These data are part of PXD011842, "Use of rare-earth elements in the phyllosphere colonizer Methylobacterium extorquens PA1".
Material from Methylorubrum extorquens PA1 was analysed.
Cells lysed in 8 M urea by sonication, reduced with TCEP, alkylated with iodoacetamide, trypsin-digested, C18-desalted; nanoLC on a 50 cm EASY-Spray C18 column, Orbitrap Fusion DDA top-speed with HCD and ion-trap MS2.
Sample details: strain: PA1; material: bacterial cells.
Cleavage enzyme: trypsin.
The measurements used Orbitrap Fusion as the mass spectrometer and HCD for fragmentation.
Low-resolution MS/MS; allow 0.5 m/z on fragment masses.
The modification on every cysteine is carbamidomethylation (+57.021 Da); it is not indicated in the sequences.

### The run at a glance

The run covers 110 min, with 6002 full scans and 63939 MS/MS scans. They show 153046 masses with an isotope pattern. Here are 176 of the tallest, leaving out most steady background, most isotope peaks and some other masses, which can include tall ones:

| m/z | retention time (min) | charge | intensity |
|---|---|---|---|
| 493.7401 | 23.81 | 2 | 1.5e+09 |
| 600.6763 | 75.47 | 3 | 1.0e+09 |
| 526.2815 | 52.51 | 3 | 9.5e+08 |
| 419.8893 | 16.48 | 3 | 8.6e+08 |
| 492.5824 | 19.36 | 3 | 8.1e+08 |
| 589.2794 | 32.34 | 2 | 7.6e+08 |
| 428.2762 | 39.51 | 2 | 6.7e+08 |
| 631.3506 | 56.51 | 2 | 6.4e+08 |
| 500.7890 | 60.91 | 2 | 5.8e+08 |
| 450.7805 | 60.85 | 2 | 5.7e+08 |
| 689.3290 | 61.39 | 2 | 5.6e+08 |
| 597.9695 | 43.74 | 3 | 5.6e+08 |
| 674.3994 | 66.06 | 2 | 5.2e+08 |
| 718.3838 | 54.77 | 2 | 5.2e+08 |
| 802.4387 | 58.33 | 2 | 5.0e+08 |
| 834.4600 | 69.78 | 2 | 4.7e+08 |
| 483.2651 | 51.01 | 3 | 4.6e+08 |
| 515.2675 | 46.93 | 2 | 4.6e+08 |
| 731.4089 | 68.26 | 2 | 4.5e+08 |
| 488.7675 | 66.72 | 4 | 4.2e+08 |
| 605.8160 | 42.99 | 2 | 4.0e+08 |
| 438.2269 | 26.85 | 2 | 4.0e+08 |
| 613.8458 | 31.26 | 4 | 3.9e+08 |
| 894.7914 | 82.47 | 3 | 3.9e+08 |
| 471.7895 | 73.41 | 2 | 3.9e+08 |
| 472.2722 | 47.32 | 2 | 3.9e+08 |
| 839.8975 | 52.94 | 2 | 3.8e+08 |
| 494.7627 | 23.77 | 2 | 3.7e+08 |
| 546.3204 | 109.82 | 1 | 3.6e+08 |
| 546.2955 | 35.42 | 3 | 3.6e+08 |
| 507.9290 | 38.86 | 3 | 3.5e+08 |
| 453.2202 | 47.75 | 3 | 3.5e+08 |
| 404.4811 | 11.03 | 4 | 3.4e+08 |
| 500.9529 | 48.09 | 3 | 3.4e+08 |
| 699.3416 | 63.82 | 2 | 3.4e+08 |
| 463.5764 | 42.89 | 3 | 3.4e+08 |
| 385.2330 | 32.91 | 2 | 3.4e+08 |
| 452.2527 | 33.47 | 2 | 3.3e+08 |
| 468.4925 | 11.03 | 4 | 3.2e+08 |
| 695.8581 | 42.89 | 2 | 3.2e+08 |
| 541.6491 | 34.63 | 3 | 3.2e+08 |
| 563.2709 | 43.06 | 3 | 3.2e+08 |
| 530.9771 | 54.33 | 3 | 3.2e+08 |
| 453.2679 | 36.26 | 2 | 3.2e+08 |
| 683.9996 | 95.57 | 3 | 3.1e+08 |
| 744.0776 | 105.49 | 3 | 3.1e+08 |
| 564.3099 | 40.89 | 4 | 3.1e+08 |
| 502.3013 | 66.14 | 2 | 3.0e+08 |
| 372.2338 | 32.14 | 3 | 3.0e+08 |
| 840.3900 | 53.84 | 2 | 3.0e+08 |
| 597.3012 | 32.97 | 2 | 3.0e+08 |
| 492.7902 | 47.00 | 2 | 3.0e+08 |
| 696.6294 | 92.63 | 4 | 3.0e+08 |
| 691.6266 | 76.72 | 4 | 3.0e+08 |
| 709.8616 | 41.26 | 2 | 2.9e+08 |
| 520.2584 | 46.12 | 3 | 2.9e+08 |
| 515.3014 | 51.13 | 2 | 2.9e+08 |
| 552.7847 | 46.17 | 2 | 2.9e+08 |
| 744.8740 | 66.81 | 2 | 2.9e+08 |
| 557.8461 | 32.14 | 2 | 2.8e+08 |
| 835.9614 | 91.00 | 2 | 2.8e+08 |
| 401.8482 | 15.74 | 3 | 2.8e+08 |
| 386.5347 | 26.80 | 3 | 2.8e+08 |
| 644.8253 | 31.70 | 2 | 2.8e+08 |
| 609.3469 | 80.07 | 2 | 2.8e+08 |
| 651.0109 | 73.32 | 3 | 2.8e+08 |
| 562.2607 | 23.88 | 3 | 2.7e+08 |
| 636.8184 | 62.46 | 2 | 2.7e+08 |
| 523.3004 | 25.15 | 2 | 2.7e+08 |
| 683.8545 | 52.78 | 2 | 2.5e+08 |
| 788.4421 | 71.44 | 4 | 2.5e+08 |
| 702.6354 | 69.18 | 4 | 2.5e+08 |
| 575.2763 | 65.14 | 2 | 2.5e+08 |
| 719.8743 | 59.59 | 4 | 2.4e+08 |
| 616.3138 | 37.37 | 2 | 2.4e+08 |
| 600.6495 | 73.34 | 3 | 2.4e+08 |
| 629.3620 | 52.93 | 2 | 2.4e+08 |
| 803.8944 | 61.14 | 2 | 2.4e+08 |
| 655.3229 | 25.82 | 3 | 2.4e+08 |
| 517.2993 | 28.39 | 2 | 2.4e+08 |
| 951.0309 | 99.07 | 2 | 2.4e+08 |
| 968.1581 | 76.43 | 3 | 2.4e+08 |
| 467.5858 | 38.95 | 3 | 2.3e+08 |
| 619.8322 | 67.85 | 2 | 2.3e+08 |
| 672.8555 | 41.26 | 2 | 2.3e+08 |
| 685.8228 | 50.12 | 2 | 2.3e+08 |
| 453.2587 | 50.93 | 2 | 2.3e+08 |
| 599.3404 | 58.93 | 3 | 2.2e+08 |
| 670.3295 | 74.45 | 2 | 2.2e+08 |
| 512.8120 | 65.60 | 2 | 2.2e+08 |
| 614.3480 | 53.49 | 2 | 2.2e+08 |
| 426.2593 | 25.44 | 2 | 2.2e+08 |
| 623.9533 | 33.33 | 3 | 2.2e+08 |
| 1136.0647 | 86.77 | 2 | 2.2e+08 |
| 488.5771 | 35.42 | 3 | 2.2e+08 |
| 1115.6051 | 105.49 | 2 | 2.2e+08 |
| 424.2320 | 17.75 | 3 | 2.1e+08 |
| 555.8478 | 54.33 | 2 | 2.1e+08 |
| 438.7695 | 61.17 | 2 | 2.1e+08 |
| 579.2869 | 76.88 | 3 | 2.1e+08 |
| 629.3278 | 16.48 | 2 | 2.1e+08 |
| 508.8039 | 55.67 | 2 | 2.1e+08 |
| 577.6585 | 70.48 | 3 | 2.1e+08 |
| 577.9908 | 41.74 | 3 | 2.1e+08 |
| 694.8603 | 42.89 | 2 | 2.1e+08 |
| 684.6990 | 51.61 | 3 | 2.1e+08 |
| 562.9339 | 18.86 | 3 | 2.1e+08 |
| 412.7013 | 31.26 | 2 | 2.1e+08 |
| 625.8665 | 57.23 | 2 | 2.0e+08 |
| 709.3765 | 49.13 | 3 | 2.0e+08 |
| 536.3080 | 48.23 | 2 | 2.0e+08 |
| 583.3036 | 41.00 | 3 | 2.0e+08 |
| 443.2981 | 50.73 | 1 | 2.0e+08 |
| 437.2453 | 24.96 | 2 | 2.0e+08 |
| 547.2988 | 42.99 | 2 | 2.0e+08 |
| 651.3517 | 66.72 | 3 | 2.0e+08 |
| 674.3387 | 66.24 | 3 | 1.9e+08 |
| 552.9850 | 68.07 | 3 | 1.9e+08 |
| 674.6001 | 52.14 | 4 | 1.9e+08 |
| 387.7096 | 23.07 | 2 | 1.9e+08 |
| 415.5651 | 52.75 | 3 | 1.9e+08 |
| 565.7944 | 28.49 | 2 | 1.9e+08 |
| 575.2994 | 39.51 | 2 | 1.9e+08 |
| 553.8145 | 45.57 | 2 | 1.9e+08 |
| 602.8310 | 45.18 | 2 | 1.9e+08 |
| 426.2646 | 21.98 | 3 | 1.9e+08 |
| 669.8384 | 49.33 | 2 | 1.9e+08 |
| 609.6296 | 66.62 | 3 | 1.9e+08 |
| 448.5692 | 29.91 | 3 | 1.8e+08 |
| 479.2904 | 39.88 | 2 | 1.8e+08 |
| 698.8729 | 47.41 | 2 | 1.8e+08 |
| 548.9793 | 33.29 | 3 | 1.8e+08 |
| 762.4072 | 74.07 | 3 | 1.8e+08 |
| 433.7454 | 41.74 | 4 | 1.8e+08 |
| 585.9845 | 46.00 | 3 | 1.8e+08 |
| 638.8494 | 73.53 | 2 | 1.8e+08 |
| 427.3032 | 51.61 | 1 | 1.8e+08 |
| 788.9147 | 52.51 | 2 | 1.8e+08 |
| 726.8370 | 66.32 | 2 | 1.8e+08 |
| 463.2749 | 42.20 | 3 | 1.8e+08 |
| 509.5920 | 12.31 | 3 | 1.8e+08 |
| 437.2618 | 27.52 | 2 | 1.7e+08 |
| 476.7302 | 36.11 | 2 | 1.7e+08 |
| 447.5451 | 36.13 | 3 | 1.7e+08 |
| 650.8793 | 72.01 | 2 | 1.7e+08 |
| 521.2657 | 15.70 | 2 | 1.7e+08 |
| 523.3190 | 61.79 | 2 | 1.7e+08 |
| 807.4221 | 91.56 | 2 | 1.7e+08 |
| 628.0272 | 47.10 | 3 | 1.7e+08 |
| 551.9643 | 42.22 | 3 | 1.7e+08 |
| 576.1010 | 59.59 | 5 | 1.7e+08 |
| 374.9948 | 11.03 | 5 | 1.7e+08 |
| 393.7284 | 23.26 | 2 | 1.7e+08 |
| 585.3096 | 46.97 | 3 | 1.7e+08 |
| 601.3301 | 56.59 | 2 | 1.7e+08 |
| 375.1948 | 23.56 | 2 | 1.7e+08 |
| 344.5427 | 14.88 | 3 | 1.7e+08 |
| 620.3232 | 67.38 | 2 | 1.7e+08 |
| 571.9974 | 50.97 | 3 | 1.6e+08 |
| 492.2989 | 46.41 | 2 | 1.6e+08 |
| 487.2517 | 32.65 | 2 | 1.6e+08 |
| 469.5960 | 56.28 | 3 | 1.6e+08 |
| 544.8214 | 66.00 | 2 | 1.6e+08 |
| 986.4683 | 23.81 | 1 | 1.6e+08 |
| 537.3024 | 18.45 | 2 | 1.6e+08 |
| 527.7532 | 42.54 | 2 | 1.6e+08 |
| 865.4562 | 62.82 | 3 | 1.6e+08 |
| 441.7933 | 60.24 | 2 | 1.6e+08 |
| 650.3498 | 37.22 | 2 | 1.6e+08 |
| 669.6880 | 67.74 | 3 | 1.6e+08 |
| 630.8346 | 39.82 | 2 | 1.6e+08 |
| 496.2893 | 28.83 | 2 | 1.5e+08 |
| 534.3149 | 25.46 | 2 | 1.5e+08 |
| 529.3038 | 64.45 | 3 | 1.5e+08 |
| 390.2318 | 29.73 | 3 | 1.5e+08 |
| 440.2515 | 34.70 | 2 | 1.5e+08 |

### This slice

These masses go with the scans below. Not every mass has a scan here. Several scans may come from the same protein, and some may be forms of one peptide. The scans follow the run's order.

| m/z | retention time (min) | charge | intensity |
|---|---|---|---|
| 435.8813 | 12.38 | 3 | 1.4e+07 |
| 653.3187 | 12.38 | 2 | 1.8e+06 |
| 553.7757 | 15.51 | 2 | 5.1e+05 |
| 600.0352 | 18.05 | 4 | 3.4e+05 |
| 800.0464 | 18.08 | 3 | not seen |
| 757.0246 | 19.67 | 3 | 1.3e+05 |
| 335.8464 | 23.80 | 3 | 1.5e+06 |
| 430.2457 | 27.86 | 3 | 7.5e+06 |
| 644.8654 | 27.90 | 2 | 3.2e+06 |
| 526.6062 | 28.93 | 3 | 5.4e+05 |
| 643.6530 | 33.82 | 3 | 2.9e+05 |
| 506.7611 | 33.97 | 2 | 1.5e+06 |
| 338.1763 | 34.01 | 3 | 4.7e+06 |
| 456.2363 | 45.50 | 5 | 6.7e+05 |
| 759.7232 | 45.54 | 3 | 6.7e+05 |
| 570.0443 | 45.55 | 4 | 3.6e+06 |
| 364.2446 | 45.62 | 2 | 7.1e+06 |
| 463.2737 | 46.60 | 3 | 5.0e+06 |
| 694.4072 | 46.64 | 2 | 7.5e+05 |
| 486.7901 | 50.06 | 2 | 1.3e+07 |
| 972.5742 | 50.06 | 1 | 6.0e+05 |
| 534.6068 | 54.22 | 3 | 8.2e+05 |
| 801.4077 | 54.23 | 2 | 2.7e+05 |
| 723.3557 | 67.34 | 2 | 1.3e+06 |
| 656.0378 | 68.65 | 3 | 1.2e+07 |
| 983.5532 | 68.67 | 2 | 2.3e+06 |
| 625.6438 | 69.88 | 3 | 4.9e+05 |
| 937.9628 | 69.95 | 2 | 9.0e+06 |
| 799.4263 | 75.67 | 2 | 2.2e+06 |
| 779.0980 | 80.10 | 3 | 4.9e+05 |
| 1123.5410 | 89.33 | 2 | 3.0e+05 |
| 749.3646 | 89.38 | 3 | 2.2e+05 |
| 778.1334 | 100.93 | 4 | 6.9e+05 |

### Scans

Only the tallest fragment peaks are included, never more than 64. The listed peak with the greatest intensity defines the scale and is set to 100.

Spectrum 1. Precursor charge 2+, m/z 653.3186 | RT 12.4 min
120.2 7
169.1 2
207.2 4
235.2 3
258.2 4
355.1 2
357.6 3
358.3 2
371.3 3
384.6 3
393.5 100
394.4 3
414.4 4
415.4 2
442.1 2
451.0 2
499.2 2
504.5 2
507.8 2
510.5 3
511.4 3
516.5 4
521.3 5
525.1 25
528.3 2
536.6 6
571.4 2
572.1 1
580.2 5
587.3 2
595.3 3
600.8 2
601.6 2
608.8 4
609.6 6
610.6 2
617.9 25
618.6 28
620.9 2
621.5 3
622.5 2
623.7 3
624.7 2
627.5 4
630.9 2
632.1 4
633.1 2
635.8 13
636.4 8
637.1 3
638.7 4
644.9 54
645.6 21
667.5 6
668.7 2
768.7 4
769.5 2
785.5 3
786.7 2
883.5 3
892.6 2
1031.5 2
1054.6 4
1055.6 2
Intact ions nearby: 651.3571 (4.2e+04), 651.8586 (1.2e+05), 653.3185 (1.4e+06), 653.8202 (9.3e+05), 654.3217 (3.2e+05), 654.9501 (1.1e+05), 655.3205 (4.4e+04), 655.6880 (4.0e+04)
Assigned peaks:
* 258.2 = y3 +PAA
* 414.4 = y4 +R
* 627.5 = y6 +GR
* 785.5 = y8 +TG
* 393.5 = y8++
* 451.0 = y9++ +D
* 235.2 = b2 +FS
* 521.3 = b5 +GND
* 892.6 = b9
* 525.1 = b10++ +R
* 667.5 = y7-NH3
* 883.5 = y9-NH3
* 1054.6 = y11-NH3
* 207.2 = a2
* 668.7 = y7-NH3 13C
* 1055.6 = y11-NH3 13C
Candidates, best first:
1) FSGNDTGGRRPAA | 99%
Source protein: Shikimate kinase (aroK, A0AAX3WNE1, Methylorubrum extorquens)

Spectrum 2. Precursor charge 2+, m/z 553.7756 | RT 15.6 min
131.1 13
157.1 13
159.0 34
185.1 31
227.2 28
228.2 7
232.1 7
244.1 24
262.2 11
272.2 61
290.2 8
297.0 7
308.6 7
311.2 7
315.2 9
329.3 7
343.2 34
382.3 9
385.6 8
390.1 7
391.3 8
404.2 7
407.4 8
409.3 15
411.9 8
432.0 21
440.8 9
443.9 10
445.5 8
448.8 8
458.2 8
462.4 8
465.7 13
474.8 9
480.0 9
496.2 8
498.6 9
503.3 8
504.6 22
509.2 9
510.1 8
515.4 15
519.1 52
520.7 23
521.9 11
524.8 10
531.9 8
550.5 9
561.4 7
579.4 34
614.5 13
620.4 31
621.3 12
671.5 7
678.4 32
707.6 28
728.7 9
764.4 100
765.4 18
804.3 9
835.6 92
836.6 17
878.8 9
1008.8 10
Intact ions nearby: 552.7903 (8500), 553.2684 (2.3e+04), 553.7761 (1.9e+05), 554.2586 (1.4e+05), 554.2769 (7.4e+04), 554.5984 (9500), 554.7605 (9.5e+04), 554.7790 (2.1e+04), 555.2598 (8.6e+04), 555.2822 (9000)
Assigned peaks:
* 262.2 = y2 +SR
* 391.3 = y3 +E
* 462.4 = y4 +A
* 519.1 = y5 +G
* 620.4 = y6 +T
* 707.6 = y7 +S
* 764.4 = y8 +G
* 835.6 = y9 +A
* 474.8 = y10++ +L
* 159.0 = b2 +SA
* 272.2 = b3 +L
* 343.2 = b4 +A
* 157.1 = y1-H2O
* 382.3 = b5-H2O
* 131.1 = a2
* 315.2 = a4
* 244.1 = a3 or y2-H2O
* 621.3 = y6 13C
* 765.4 = y8 13C
* 836.6 = y9 13C
Candidates, best first:
1) SALAGSTGAESR | 99%
Source protein: Shikimate kinase (aroK, A0AAX3WNE1, Methylorubrum extorquens)

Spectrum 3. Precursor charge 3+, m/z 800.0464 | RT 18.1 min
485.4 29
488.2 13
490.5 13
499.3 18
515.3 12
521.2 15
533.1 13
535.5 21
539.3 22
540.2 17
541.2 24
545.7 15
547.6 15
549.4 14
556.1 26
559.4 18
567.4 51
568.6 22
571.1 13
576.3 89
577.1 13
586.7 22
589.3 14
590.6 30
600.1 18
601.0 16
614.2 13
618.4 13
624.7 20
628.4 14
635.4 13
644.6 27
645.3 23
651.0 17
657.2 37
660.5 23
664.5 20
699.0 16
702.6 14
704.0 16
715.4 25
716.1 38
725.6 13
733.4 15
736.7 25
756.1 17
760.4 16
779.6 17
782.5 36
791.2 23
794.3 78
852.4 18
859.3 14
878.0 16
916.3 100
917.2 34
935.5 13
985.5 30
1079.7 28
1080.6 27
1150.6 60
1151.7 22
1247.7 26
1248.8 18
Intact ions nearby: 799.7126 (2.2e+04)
Assigned peaks:
* 644.6 = y6
* 1150.6 = y11
* 916.3 = y18++
* 567.4 = b6
* 1247.7 = b13
* 624.7 = b13++
* 549.4 = b6-H2O
* 1151.7 = y11 13C
* 1248.8 = b13 13C
Candidates, best first:
1) AGAETHPTGEQPAPGHSQPEGVSR with an M+1 precursor | 30%
Source protein: Uncharacterized protein (Mchl_1323, B7KR02, Methylorubrum extorquens), if the peptide is right

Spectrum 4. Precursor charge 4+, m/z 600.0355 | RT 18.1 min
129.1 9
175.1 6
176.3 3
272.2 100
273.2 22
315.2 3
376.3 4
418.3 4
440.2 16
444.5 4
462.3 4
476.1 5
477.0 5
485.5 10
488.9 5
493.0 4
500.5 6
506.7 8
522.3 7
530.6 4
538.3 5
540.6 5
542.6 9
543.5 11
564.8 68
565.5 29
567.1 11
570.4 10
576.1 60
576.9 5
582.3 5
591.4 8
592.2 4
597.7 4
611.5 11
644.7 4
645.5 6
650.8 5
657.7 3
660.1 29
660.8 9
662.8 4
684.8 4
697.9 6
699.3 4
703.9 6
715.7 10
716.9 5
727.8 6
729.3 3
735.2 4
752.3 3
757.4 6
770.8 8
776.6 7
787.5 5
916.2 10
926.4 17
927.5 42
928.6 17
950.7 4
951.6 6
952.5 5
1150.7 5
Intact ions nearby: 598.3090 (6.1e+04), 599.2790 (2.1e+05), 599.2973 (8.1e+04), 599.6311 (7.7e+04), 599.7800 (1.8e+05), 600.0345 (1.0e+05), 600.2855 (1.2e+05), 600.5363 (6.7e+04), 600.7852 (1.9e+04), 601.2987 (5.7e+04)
Assigned peaks:
* 175.1 = y1 +R
* 418.3 = y4 +GVS
* 1150.7 = y11
* 576.1 = y11++
* 611.5 = y12++ +A
* 660.1 = y13++ +P
* 440.2 = y13+++
* 916.2 = y18++
* 129.1 = b2 +AG
* 567.1 = b6
* 951.6 = b10
* 542.6 = b17+++
* 926.4 = b19++ +QP
* 660.8 = b20+++ +E
* 952.5 = b10 13C
Candidates, best first:
1) AGAETHPTGEQPAPGHSQPEGVSR | 90%
Source protein: Uncharacterized protein (Mchl_1323, B7KR02, Methylorubrum extorquens)

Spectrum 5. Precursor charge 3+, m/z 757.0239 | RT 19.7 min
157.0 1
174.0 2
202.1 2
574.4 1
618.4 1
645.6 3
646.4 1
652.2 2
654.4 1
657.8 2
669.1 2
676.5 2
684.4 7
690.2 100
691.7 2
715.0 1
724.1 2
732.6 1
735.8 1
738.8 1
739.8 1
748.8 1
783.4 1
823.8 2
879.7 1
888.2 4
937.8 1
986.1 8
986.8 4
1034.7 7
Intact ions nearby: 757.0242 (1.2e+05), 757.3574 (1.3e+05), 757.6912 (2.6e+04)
Assigned peaks:
* 645.6 = y6
* 724.1 = y14++
* 888.2 = y17++ +EQA
* 986.1 = y19++ +PV
* 657.8 = y19+++
* 1034.7 = y20++ +P
* 690.2 = y20+++
Candidates, best first:
1) NSPPVEQAGRDNGNTSAAAQER | 90%
Source protein: Uncharacterized protein (Mchl_1323, B7KR02, Methylorubrum extorquens)

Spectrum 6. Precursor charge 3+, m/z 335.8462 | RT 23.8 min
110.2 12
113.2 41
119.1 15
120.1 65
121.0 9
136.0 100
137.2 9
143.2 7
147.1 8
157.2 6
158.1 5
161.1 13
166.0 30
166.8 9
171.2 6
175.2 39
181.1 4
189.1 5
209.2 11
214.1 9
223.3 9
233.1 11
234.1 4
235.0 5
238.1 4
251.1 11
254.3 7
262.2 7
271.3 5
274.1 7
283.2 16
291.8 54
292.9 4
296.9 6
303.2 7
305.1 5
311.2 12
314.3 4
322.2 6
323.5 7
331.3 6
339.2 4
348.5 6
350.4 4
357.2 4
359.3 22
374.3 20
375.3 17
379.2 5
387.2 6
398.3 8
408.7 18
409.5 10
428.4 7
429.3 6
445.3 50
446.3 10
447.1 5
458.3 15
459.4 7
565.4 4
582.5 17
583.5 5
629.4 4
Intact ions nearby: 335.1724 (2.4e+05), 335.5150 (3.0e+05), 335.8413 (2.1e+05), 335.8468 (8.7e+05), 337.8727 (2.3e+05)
Assigned peaks:
* 175.2 = y1 +R
* 303.2 = y2 +Q
* 374.3 = y3 +A
* 445.3 = y4 +A
* 223.3 = y4++
* 582.5 = y5 +H
* 291.8 = y5++
* 311.2 = b2 +YF
* 157.2 = y1-H2O
* 283.2 = a2
* 110.2 = imm H
* 120.1 = imm F
* 136.0 = imm Y
* 446.3 = y4 13C
* 583.5 = y5 13C
Candidates, best first:
1) YFLHAAQR | 85%
Source protein: Sel1 repeat family protein (KEC54_13315, A0AAX3WPY2, Methylorubrum extorquens)

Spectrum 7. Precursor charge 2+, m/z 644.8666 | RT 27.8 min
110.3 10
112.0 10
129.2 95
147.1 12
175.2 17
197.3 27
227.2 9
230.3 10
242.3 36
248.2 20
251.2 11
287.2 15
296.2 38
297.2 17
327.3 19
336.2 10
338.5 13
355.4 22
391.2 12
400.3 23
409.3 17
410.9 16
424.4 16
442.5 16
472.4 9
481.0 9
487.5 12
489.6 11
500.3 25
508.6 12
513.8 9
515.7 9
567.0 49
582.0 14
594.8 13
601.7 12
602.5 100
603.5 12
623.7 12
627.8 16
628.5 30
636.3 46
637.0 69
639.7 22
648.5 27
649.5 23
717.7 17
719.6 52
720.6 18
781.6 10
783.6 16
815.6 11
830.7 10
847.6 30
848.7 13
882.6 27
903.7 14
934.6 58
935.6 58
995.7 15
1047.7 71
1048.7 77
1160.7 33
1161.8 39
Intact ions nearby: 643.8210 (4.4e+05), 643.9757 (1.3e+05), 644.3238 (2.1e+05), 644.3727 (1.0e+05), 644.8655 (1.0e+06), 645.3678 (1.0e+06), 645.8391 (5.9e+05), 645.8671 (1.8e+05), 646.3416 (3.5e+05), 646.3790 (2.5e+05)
Assigned peaks:
* 175.2 = y1 +R
* 391.2 = y3 +SE
* 648.5 = y6 +SGL
* 719.6 = y7 +A
* 847.6 = y8 +Q
* 934.6 = y9 +S
* 1047.7 = y10 +L
* 1160.7 = y11 +L
* 242.3 = b2 +KL
* 355.4 = b3 +L
* 442.5 = b4 +S
* 424.4 = b4-H2O or y8++
* 636.3 = p-H2O++
* 720.6 = y7 13C
* 848.7 = y8 13C
Candidates, best first:
1) KLLSQASGLSER | 99%
Source protein: Shikimate kinase (aroK, A0AAX3WNE1, Methylorubrum extorquens)

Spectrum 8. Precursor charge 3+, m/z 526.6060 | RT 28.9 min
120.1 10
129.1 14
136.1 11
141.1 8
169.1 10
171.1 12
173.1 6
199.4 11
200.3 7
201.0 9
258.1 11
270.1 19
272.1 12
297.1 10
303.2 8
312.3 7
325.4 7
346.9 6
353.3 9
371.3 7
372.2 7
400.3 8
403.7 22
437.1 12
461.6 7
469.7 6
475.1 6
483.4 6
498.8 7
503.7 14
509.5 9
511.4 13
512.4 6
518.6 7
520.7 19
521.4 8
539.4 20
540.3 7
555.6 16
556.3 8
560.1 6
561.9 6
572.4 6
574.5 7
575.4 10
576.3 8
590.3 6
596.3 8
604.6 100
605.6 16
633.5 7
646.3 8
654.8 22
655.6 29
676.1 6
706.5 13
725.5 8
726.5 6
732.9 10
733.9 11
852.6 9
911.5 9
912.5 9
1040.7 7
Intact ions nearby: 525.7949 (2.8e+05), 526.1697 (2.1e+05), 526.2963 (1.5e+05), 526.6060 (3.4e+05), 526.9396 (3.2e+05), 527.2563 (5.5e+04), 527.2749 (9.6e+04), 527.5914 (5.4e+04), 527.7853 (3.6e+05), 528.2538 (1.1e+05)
Assigned peaks:
* 312.3 = y2 +HR
* 725.5 = y7
* 911.5 = y9 +GE
* 555.6 = y11++ +AQ
* 604.6 = y12++ +P
* 654.8 = y13++ +T
* 437.1 = y13+++
* 732.9 = y15++ +GV
* 171.1 = b2 +LG
* 270.1 = b3 +V
* 371.3 = b4 +T
* 353.3 = b4-H2O
* 706.5 = b8-H2O
* 575.4 = b13-H2O++
* 521.4 = b6-H2O or y5-H2O
* 539.4 = y5 or b6
Candidates, best first:
1) LGVTPAQGEGEGAVHR | 99%
Source protein: Protein nucleotidyltransferase YdiU (ydiU, A0AAX3WEK2, Methylorubrum extorquens)

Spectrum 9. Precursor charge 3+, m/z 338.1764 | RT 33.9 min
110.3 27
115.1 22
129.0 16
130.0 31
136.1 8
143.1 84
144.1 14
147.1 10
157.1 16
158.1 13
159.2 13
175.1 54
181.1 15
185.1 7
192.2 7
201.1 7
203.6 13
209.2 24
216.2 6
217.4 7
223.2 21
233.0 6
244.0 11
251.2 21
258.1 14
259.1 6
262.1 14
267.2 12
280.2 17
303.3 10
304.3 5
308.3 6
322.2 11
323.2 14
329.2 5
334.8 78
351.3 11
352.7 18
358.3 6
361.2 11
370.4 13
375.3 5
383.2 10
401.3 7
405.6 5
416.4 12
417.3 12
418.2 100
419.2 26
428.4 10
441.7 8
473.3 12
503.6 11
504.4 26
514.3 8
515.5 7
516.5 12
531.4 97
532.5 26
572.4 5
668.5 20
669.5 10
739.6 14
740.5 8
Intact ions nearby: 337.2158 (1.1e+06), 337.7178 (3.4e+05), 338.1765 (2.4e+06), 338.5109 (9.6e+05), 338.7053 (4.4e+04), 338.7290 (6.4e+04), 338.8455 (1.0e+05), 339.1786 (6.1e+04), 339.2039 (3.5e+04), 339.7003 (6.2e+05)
Assigned peaks:
* 361.2 = y2 +WR
* 181.1 = y2++
* 418.2 = y3 +G
* 531.4 = y4 +L
* 668.5 = y5 +H
* 334.8 = y5++
* 739.6 = y6 +A
* 370.4 = y6++
* 401.3 = y3-NH3
* 514.3 = y4-NH3
* 185.1 = b2-H2O
* 175.1 = y1 or a2
* 110.3 = imm H
* 159.2 = imm W
* 419.2 = y3 13C
* 532.5 = y4 13C
* 669.5 = y5 13C
* 740.5 = y6 13C
Candidates, best first:
1) MAAAHLGWR | 99%
Source protein: Shikimate kinase (aroK, A0AAX3WNE1, Methylorubrum extorquens)

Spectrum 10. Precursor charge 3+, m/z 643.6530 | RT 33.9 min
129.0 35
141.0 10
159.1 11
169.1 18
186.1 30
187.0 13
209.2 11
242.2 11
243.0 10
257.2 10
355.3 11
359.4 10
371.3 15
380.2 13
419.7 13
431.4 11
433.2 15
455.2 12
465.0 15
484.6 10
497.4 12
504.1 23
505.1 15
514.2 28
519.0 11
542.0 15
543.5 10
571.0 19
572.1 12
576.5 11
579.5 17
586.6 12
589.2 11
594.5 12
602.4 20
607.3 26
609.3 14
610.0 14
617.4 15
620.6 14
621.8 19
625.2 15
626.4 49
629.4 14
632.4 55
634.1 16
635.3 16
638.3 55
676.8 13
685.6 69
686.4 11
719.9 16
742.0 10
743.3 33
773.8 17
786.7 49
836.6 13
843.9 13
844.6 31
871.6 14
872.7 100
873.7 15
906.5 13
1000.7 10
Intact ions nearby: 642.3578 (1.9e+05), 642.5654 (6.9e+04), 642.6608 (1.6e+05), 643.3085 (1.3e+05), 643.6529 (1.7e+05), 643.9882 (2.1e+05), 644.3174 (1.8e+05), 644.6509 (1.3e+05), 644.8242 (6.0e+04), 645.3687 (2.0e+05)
Assigned peaks:
* 871.6 = y8
* 514.2 = y9++ +R
* 571.0 = y10++ +L
* 685.6 = y13++ +GTA
* 743.3 = y14++ +D
* 786.7 = y15++ +S
* 843.9 = y16++ +D
* 872.7 = y17++ +G
* 186.1 = b2 +GQ
* 617.4 = b7
* 169.1 = b2-NH3
* 359.4 = y3 or y6++
* 589.2 = y5 or a7
Candidates, best first:
1) GQGDSDGTALRPGQTELAR | 99%
Source protein: Helix-turn-helix transcriptional regulator (KEC54_22625, A0AAX3WGH5, Methylorubrum extorquens)

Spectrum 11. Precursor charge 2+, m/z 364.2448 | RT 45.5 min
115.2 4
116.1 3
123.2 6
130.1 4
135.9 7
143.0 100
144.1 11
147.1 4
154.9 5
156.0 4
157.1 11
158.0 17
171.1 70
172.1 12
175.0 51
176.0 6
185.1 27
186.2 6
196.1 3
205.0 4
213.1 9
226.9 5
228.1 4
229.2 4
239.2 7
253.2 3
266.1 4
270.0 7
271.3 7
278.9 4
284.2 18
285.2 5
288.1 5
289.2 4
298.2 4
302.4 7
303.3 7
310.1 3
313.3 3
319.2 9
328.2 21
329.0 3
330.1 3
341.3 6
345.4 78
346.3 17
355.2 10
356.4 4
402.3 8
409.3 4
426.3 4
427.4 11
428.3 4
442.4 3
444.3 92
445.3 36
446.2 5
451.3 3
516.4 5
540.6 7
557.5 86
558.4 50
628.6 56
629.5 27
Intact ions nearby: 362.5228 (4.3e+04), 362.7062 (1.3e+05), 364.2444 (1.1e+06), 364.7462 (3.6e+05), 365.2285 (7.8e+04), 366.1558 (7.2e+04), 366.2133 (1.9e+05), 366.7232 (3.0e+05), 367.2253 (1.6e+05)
Assigned peaks:
* 175.0 = y1 +R
* 288.1 = y2 +L
* 345.4 = y3 +G
* 444.3 = y4 +V
* 557.5 = y5 +L
* 628.6 = y6 +A
* 171.1 = b2 +VA
* 284.2 = b3 +L
* 157.1 = y1-H2O
* 328.2 = y3-NH3
* 427.4 = y4-NH3
* 143.0 = a2
* 355.2 = p-H2O++
* 428.3 = y4-NH3 13C
* 445.3 = y4 13C
* 629.5 = y6 13C
Candidates, best first:
1) VALVGLR | 99%
Source protein: Shikimate kinase (aroK, A0AAX3WNE1, Methylorubrum extorquens)

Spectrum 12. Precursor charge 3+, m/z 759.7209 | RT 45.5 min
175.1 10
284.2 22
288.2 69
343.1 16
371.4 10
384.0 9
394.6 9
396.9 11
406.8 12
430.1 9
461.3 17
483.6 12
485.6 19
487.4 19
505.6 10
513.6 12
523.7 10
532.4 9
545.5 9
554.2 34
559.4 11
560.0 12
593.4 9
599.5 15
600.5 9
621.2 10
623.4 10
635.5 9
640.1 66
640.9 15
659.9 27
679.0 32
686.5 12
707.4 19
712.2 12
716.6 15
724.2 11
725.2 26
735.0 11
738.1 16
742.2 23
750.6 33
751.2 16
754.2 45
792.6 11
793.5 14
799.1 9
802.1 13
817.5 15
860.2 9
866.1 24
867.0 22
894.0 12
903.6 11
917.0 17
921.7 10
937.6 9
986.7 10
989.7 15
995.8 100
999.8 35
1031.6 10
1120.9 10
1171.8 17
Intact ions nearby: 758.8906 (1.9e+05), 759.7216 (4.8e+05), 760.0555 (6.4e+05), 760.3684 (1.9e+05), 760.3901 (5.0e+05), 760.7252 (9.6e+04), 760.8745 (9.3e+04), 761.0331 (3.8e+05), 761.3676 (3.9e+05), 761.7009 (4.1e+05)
Assigned peaks:
* 175.1 = y1 +R
* 288.2 = y2 +L
* 532.4 = y4 +ED
* 999.8 = y9
* 1171.8 = y11 +GD
* 679.0 = y13++ +GK
* 371.4 = b3 +VRD
* 792.6 = b7
* 396.9 = b7++
* 921.7 = b8 +E
* 554.2 = b10++ +GK
* 640.1 = b12++ +GD
* 724.2 = b14++ +PA
* 995.8 = b19++
* 903.6 = b8-H2O
Candidates, best first:
1) VRDQGHVEGKGDPASVLEDLR | 90%
Source protein: Shikimate kinase (aroK, A0AAX3WNE1, Methylorubrum extorquens)

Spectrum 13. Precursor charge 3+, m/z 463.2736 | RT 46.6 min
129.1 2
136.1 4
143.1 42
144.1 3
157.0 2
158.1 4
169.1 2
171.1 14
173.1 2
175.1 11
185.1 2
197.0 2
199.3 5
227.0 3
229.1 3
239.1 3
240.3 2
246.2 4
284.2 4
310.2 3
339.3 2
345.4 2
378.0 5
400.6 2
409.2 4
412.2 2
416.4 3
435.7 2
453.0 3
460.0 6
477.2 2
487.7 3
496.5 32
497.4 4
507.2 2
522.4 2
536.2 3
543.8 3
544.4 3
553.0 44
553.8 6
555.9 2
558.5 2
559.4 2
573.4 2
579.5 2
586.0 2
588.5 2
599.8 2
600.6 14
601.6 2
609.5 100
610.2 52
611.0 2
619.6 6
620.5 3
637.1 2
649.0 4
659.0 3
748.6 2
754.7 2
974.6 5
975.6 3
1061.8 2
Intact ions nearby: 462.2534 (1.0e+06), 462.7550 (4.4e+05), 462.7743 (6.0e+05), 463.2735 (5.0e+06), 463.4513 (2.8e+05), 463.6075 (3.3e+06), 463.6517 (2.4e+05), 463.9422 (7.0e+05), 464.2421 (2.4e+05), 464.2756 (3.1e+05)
Assigned peaks:
* 175.1 = y1 +R
* 246.2 = y2 +A
* 409.2 = y3 +Y
* 310.2 = y5++ +PL
* 496.5 = y8++ +SRE
* 553.0 = y9++ +L
* 609.5 = y10++ +L
* 659.0 = y11++ +V
* 171.1 = b2 +AV
* 284.2 = b3 +L
* 158.1 = y1-NH3
* 229.1 = y2-NH3
* 543.8 = y9-H2O++
* 143.1 = a2
* 600.6 = y10-H2O++ or y10-NH3++
* 136.1 = imm Y
Candidates, best first:
1) AVLLSREPLYAR | 99%
Source protein: Shikimate kinase (aroK, A0AAX3WNE1, Methylorubrum extorquens)

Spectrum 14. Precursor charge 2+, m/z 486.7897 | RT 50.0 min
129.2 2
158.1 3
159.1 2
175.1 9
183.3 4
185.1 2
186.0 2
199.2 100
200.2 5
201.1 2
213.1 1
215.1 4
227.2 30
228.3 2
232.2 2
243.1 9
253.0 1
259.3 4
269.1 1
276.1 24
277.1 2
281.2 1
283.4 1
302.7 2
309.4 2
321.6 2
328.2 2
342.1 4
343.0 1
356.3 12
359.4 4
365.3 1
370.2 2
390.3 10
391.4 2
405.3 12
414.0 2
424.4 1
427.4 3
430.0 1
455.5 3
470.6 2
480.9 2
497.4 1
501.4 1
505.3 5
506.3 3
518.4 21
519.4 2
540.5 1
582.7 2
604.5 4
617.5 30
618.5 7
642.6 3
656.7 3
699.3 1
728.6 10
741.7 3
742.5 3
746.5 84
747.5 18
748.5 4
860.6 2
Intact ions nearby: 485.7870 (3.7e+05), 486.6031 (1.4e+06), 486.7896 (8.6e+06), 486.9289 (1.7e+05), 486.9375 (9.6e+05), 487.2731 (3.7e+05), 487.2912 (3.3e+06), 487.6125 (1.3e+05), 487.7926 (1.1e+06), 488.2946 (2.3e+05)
Assigned peaks:
* 175.1 = y1 +R
* 276.1 = y2 +T
* 405.3 = y3 +E
* 518.4 = y4 +I
* 617.5 = y5 +V
* 746.5 = y6 +E
* 227.2 = b2 +LI
* 356.3 = b3 +E
* 158.1 = y1-NH3
* 199.2 = a2
* 427.4 = a4
* 519.4 = y4 13C
* 618.5 = y5 13C
* 747.5 = y6 13C
Candidates, best first:
1) LIEVIETR | 99%
Source protein: Shikimate kinase (aroK, A0AAX3WNE1, Methylorubrum extorquens)

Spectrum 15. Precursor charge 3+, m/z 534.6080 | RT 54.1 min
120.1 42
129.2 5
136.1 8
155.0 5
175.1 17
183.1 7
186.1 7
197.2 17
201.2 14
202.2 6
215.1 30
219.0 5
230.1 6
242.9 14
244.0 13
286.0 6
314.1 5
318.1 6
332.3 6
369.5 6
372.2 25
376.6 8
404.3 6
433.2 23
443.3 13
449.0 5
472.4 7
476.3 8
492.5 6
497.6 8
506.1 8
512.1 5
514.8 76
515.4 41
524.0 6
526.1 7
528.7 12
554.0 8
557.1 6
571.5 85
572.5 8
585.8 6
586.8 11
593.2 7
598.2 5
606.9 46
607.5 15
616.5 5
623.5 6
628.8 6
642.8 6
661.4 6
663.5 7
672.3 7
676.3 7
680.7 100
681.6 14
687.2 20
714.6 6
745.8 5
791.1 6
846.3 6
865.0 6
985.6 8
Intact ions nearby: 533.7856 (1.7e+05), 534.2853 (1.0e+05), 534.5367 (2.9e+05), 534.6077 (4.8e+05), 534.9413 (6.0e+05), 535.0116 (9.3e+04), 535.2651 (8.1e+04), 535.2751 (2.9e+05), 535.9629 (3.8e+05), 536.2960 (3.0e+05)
Assigned peaks:
* 175.1 = y1 +R
* 514.8 = y8++
* 571.5 = y9++ +I
* 606.9 = y10++ +A
* 680.7 = y11++ +F
* 242.9 = b2 +EI
* 714.6 = b12++
* 476.3 = y3-H2O
* 372.2 = b3-H2O
* 443.3 = b4-H2O
* 215.1 = a2
* 433.2 = y7++ or a4
* 506.1 = y8-H2O++ or y8-NH3++
* 528.7 = p-H2O+++
* 120.1 = imm F
* 136.1 = imm Y
Candidates, best first:
1) EIFAIYGQEGYRR | 99%
Source protein: Shikimate kinase (aroK, A0AAX3WNE1, Methylorubrum extorquens)

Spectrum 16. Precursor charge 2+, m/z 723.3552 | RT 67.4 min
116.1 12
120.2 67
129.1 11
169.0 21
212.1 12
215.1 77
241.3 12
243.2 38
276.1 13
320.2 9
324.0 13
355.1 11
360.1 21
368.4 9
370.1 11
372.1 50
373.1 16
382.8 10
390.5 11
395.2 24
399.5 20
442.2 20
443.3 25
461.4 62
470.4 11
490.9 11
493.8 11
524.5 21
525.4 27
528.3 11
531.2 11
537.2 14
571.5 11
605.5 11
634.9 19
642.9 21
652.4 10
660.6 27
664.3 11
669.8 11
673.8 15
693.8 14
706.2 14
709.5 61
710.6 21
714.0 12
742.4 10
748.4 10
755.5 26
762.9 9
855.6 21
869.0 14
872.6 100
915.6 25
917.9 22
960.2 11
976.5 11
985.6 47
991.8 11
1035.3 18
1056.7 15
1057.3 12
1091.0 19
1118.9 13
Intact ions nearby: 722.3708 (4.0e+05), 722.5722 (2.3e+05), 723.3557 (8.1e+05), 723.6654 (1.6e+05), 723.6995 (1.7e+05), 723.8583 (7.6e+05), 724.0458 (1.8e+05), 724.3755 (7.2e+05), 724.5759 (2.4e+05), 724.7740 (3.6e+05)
Assigned peaks:
* 395.2 = y3 +GYR
* 524.5 = y4 +E
* 652.4 = y5 +Q
* 709.5 = y6 +G
* 872.6 = y7 +Y
* 985.6 = y8 +I
* 1056.7 = y9 +A
* 243.2 = b2 +EI
* 390.5 = b3 +F
* 461.4 = b4 +A
* 320.2 = y2-H2O
* 443.3 = b4-H2O
* 215.1 = a2
* 120.2 = imm F
* 710.6 = y6 13C
Candidates, best first:
1) EIFAIYGQEGYR | 99%
Source protein: Shikimate kinase (aroK, A0AAX3WNE1, Methylorubrum extorquens)

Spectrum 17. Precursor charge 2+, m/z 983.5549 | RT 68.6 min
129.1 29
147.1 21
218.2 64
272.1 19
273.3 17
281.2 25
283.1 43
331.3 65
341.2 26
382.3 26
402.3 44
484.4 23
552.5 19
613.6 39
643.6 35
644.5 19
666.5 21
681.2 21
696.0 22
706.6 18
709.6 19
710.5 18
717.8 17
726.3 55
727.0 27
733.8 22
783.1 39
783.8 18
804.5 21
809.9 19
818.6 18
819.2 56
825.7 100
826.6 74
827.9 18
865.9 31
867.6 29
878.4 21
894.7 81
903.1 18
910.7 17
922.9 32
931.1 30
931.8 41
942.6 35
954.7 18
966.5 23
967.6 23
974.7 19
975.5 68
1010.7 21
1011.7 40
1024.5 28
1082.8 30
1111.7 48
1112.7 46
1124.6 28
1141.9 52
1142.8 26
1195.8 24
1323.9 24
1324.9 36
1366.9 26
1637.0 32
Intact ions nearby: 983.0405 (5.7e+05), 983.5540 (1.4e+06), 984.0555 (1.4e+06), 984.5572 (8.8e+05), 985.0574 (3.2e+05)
Assigned peaks:
* 147.1 = y1 +K
* 218.2 = y2 +A
* 331.3 = y3 +L
* 402.3 = y4 +A
* 643.6 = y6 +QI
* 942.6 = y9 +SPD
* 1141.9 = y11 +QA
* 484.4 = b4
* 710.5 = b6 +LL
* 825.7 = b7 +D
* 1024.5 = b9 +QA
* 1111.7 = b10 +S
* 1323.9 = b12 +PD
* 783.1 = b14++ +QI
* 818.6 = b15++ +A
* 910.7 = b17++ +LA
* 1124.6 = y11-NH3
* 341.2 = a3
* 974.7 = p-H2O++
* 1142.8 = y11 13C
Candidates, best first:
1) VIRDLLDQASPDQIALAK | 99%
Source protein: Shikimate kinase (aroK, A0AAX3WNE1, Methylorubrum extorquens)

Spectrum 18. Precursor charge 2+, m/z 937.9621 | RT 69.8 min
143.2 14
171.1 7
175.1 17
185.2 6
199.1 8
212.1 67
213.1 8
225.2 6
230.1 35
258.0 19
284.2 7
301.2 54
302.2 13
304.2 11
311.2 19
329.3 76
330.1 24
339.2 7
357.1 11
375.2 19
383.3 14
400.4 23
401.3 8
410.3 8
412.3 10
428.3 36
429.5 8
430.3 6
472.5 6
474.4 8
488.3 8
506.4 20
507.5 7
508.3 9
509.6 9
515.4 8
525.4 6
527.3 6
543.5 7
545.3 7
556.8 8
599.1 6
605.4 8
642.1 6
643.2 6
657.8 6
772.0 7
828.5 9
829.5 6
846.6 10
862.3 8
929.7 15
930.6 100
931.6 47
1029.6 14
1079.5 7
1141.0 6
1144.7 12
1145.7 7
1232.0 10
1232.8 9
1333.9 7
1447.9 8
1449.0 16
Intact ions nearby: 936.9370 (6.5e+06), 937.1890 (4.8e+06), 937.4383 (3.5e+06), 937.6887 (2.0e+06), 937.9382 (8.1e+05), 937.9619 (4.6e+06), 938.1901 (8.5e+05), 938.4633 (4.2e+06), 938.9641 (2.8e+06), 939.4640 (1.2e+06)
Assigned peaks:
* 175.1 = y1 +R
* 304.2 = y2 +E
* 375.2 = y3 +A
* 506.4 = y4 +M
* 605.4 = y5 +V
* 930.6 = y8 +PVE
* 1029.6 = y9 +V
* 1144.7 = y10 +D
* 1447.9 = y13 +DTS
* 230.1 = b3 +ASA
* 329.3 = b4 +V
* 428.3 = b5 +V
* 543.5 = b6 +D
* 846.6 = b9 +TSD
* 357.1 = y3-H2O
* 488.3 = y4-H2O
* 212.1 = b3-H2O
* 311.2 = b4-H2O
* 410.3 = b5-H2O
* 525.4 = b6-H2O
* 828.5 = b9-H2O
* 301.2 = a4
* 400.4 = a5
* 515.4 = a6 or y9++
* 429.5 = b5 13C
* 507.5 = y4 13C
* 829.5 = b9-H2O 13C
* 931.6 = y8 13C
* 1145.7 = y10 13C
Candidates, best first:
1) ASAVVDTSDVPVEVMAER | 99%
Source protein: Shikimate kinase (aroK, A0AAX3WNE1, Methylorubrum extorquens)

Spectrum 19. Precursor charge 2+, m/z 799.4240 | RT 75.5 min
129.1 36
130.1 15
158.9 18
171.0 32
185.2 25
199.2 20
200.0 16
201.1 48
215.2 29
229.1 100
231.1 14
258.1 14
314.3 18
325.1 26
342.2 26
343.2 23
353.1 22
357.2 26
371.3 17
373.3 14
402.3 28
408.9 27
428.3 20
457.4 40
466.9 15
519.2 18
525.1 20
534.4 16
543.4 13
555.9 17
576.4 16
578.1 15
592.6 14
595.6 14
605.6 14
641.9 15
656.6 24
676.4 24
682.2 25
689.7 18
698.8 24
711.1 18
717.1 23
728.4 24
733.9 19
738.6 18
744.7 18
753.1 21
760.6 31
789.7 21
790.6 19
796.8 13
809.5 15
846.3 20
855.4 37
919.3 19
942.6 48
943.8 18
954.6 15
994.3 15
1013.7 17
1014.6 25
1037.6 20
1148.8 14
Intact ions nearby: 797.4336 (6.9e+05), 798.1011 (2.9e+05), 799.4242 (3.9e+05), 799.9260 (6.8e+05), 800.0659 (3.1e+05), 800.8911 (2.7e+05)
Relative to scan 17, this peptide measures about 368.26 Da lighter. Shared peaks include that scan's y4 and y9. Shifted by that mass: scan 17's b6 to 342.2 (b3 here), b7 to 457.4 (b4 here).
Assigned peaks:
* 402.3 = y4
* 855.4 = y8
* 942.6 = y9 +S
* 1013.7 = y10 +A
* 229.1 = b2 +DL
* 342.2 = b3 +L
* 457.4 = b4 +D
* 129.1 = y1-H2O
* 201.1 = a2
* 314.3 = a3 or y3-NH3
* 943.8 = y9 13C
Candidates, best first:
1) DLLDQASPDQIALAK | 99%
Source protein: Shikimate kinase (aroK, A0AAX3WNE1, Methylorubrum extorquens)

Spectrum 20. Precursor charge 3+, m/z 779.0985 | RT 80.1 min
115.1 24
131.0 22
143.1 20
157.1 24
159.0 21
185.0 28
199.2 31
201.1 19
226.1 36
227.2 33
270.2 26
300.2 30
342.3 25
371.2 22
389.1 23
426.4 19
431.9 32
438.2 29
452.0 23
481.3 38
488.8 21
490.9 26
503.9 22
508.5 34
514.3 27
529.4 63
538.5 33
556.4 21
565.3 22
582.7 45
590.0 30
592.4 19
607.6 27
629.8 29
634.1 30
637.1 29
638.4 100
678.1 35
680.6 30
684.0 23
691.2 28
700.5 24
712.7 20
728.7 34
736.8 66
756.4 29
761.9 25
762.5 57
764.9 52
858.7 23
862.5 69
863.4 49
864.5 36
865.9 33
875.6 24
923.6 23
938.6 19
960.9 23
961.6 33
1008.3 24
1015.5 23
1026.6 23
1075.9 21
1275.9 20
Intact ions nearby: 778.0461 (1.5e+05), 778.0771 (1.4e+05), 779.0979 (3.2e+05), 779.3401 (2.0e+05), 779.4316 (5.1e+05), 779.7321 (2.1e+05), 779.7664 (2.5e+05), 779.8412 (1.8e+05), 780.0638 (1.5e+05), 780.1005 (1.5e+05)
Assigned peaks:
* 508.5 = y4
* 862.5 = y7 +PQE
* 431.9 = y7++
* 961.6 = y8 +V
* 481.3 = y8++
* 270.2 = b2 +LR
* 592.4 = b5 +PQP
* 762.5 = b7 +VA
* 875.6 = b8 +I
* 1075.9 = b10 +LS
* 538.5 = b10++
* 1275.9 = b12 +AE
* 638.4 = b12++
* 858.7 = b8-NH3
* 529.4 = b10-H2O++
* 728.7 = b14-H2O++
* 863.4 = y7 13C
Candidates, best first:
1) LRPQPVAILSAEVVPQEFDAR | 99%
Source protein: tRNA pseudouridine synthase A (truA, A9W377, Methylorubrum extorquens)

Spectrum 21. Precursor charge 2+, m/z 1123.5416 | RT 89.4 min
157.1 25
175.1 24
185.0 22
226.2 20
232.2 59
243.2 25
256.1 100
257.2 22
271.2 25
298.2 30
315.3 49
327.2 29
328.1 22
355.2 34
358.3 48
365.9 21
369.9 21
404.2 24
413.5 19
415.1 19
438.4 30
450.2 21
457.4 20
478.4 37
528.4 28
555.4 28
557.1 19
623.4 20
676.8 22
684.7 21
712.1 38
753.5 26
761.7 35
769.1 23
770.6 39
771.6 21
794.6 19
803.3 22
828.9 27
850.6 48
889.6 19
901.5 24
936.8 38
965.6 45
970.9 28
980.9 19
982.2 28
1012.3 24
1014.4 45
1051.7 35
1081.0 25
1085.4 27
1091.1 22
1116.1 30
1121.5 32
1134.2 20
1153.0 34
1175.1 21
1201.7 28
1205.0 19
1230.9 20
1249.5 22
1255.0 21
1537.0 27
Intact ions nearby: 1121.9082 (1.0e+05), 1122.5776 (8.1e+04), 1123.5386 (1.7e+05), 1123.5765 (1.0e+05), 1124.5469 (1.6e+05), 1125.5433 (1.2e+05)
Assigned peaks:
* 175.1 = y1 +R
* 232.2 = y2 +G
* 478.4 = y4 +MD
* 850.6 = y8
* 1121.5 = y11 +ASL
* 185.0 = b2 +LA
* 256.1 = b3 +A
* 355.2 = b4 +V
* 712.1 = b7 +QND
* 327.2 = a4
* 157.1 = a2 or y1-H2O
Candidates, best first:
1) LAAVQNDPNAMASLGLMAMDGR | 90%
Source protein: Sel1 repeat family protein (KEC54_13315, A0AAX3WPY2, Methylorubrum extorquens)

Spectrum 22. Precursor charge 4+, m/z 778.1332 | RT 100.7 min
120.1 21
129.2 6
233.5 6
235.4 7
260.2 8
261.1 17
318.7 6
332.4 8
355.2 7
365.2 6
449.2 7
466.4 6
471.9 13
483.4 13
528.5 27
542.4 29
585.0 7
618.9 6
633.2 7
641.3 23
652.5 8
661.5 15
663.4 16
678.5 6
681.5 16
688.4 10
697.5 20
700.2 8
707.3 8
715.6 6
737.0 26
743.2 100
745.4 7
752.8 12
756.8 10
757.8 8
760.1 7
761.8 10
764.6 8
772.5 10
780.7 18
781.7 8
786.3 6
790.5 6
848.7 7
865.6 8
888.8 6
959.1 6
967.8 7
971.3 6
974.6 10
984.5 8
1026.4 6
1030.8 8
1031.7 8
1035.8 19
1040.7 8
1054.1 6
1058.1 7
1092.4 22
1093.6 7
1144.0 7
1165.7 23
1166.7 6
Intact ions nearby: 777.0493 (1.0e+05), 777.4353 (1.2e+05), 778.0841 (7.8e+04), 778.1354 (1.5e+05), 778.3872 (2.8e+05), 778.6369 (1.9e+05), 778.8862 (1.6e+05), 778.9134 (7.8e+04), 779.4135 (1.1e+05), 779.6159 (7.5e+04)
Assigned peaks: nothing assigned
Candidates, best first: not identified

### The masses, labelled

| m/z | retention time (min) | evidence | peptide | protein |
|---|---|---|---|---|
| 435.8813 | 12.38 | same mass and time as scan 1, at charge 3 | FSGNDTGGRRPAA | aroK |
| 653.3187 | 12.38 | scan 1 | FSGNDTGGRRPAA | aroK |
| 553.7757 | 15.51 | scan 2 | SALAGSTGAESR | aroK |
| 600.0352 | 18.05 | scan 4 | AGAETHPTGEQPAPGHSQPEGVSR | Uncharacterized protein (B7KR02) |
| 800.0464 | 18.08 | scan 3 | AGAETHPTGEQPAPGHSQPEGVSR with an M+1 precursor (only a guess) | Uncharacterized protein (B7KR02), if the peptide is right |
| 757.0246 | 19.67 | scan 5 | NSPPVEQAGRDNGNTSAAAQER | Uncharacterized protein (B7KR02) |
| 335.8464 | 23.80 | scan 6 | YFLHAAQR | Sel1 repeat family protein (A0AAX3WPY2) |
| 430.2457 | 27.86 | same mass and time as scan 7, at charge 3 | KLLSQASGLSER | aroK |
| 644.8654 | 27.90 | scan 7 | KLLSQASGLSER | aroK |
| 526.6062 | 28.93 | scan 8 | LGVTPAQGEGEGAVHR | ydiU |
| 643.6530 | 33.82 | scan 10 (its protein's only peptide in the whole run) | GQGDSDGTALRPGQTELAR | Helix-turn-helix transcriptional regulator (A0AAX3WGH5) (rests on one peptide) |
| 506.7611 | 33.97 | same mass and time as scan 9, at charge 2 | MAAAHLGWR | aroK |
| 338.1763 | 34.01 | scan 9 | MAAAHLGWR | aroK |
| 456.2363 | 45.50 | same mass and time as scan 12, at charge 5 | VRDQGHVEGKGDPASVLEDLR | aroK |
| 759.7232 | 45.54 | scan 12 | VRDQGHVEGKGDPASVLEDLR | aroK |
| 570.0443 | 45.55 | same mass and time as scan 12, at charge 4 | VRDQGHVEGKGDPASVLEDLR | aroK |
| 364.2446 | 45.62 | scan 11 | VALVGLR | aroK |
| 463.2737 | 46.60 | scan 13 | AVLLSREPLYAR | aroK |
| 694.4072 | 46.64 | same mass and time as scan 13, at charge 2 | AVLLSREPLYAR | aroK |
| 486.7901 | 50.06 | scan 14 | LIEVIETR | aroK |
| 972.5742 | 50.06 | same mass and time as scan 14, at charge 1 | LIEVIETR | aroK |
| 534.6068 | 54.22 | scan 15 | EIFAIYGQEGYRR | aroK |
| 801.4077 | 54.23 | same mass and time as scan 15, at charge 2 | EIFAIYGQEGYRR | aroK |
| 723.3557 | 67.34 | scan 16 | EIFAIYGQEGYR | aroK |
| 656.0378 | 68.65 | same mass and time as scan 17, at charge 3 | VIRDLLDQASPDQIALAK | aroK |
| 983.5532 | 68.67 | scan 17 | VIRDLLDQASPDQIALAK | aroK |
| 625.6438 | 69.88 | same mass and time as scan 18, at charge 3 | ASAVVDTSDVPVEVMAER | aroK |
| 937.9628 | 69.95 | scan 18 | ASAVVDTSDVPVEVMAER | aroK |
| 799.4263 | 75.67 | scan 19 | DLLDQASPDQIALAK | aroK |
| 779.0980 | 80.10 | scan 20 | LRPQPVAILSAEVVPQEFDAR | truA |
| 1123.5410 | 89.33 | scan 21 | LAAVQNDPNAMASLGLMAMDGR | Sel1 repeat family protein (A0AAX3WPY2) |
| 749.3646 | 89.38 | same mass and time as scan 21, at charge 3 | LAAVQNDPNAMASLGLMAMDGR | Sel1 repeat family protein (A0AAX3WPY2) |
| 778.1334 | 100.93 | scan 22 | unlabelled | - |

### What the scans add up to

- Scans 1, 2, 7, 9, 11, 12, 13, 14, 15, 16, 17, 18 and 19: 13 peptides of Shikimate kinase (aroK, A0AAX3WNE1, Methylorubrum extorquens). These scans cover residues 31-42, 85-114, 120-126, 136-144, 162-174 and 228-299 of its 299 residues.
- Scans 4 and 5: 2 peptides of Uncharacterized protein (Mchl_1323, B7KR02, Methylorubrum extorquens). These scans cover residues 456-479 and 824-845 of its 1468 residues. Scan 3 may belong here too.
- Scans 6 and 21: 2 peptides of Sel1 repeat family protein (KEC54_13315, A0AAX3WPY2, Methylorubrum extorquens). These scans cover residues 165-186 and 305-312 of its 382 residues.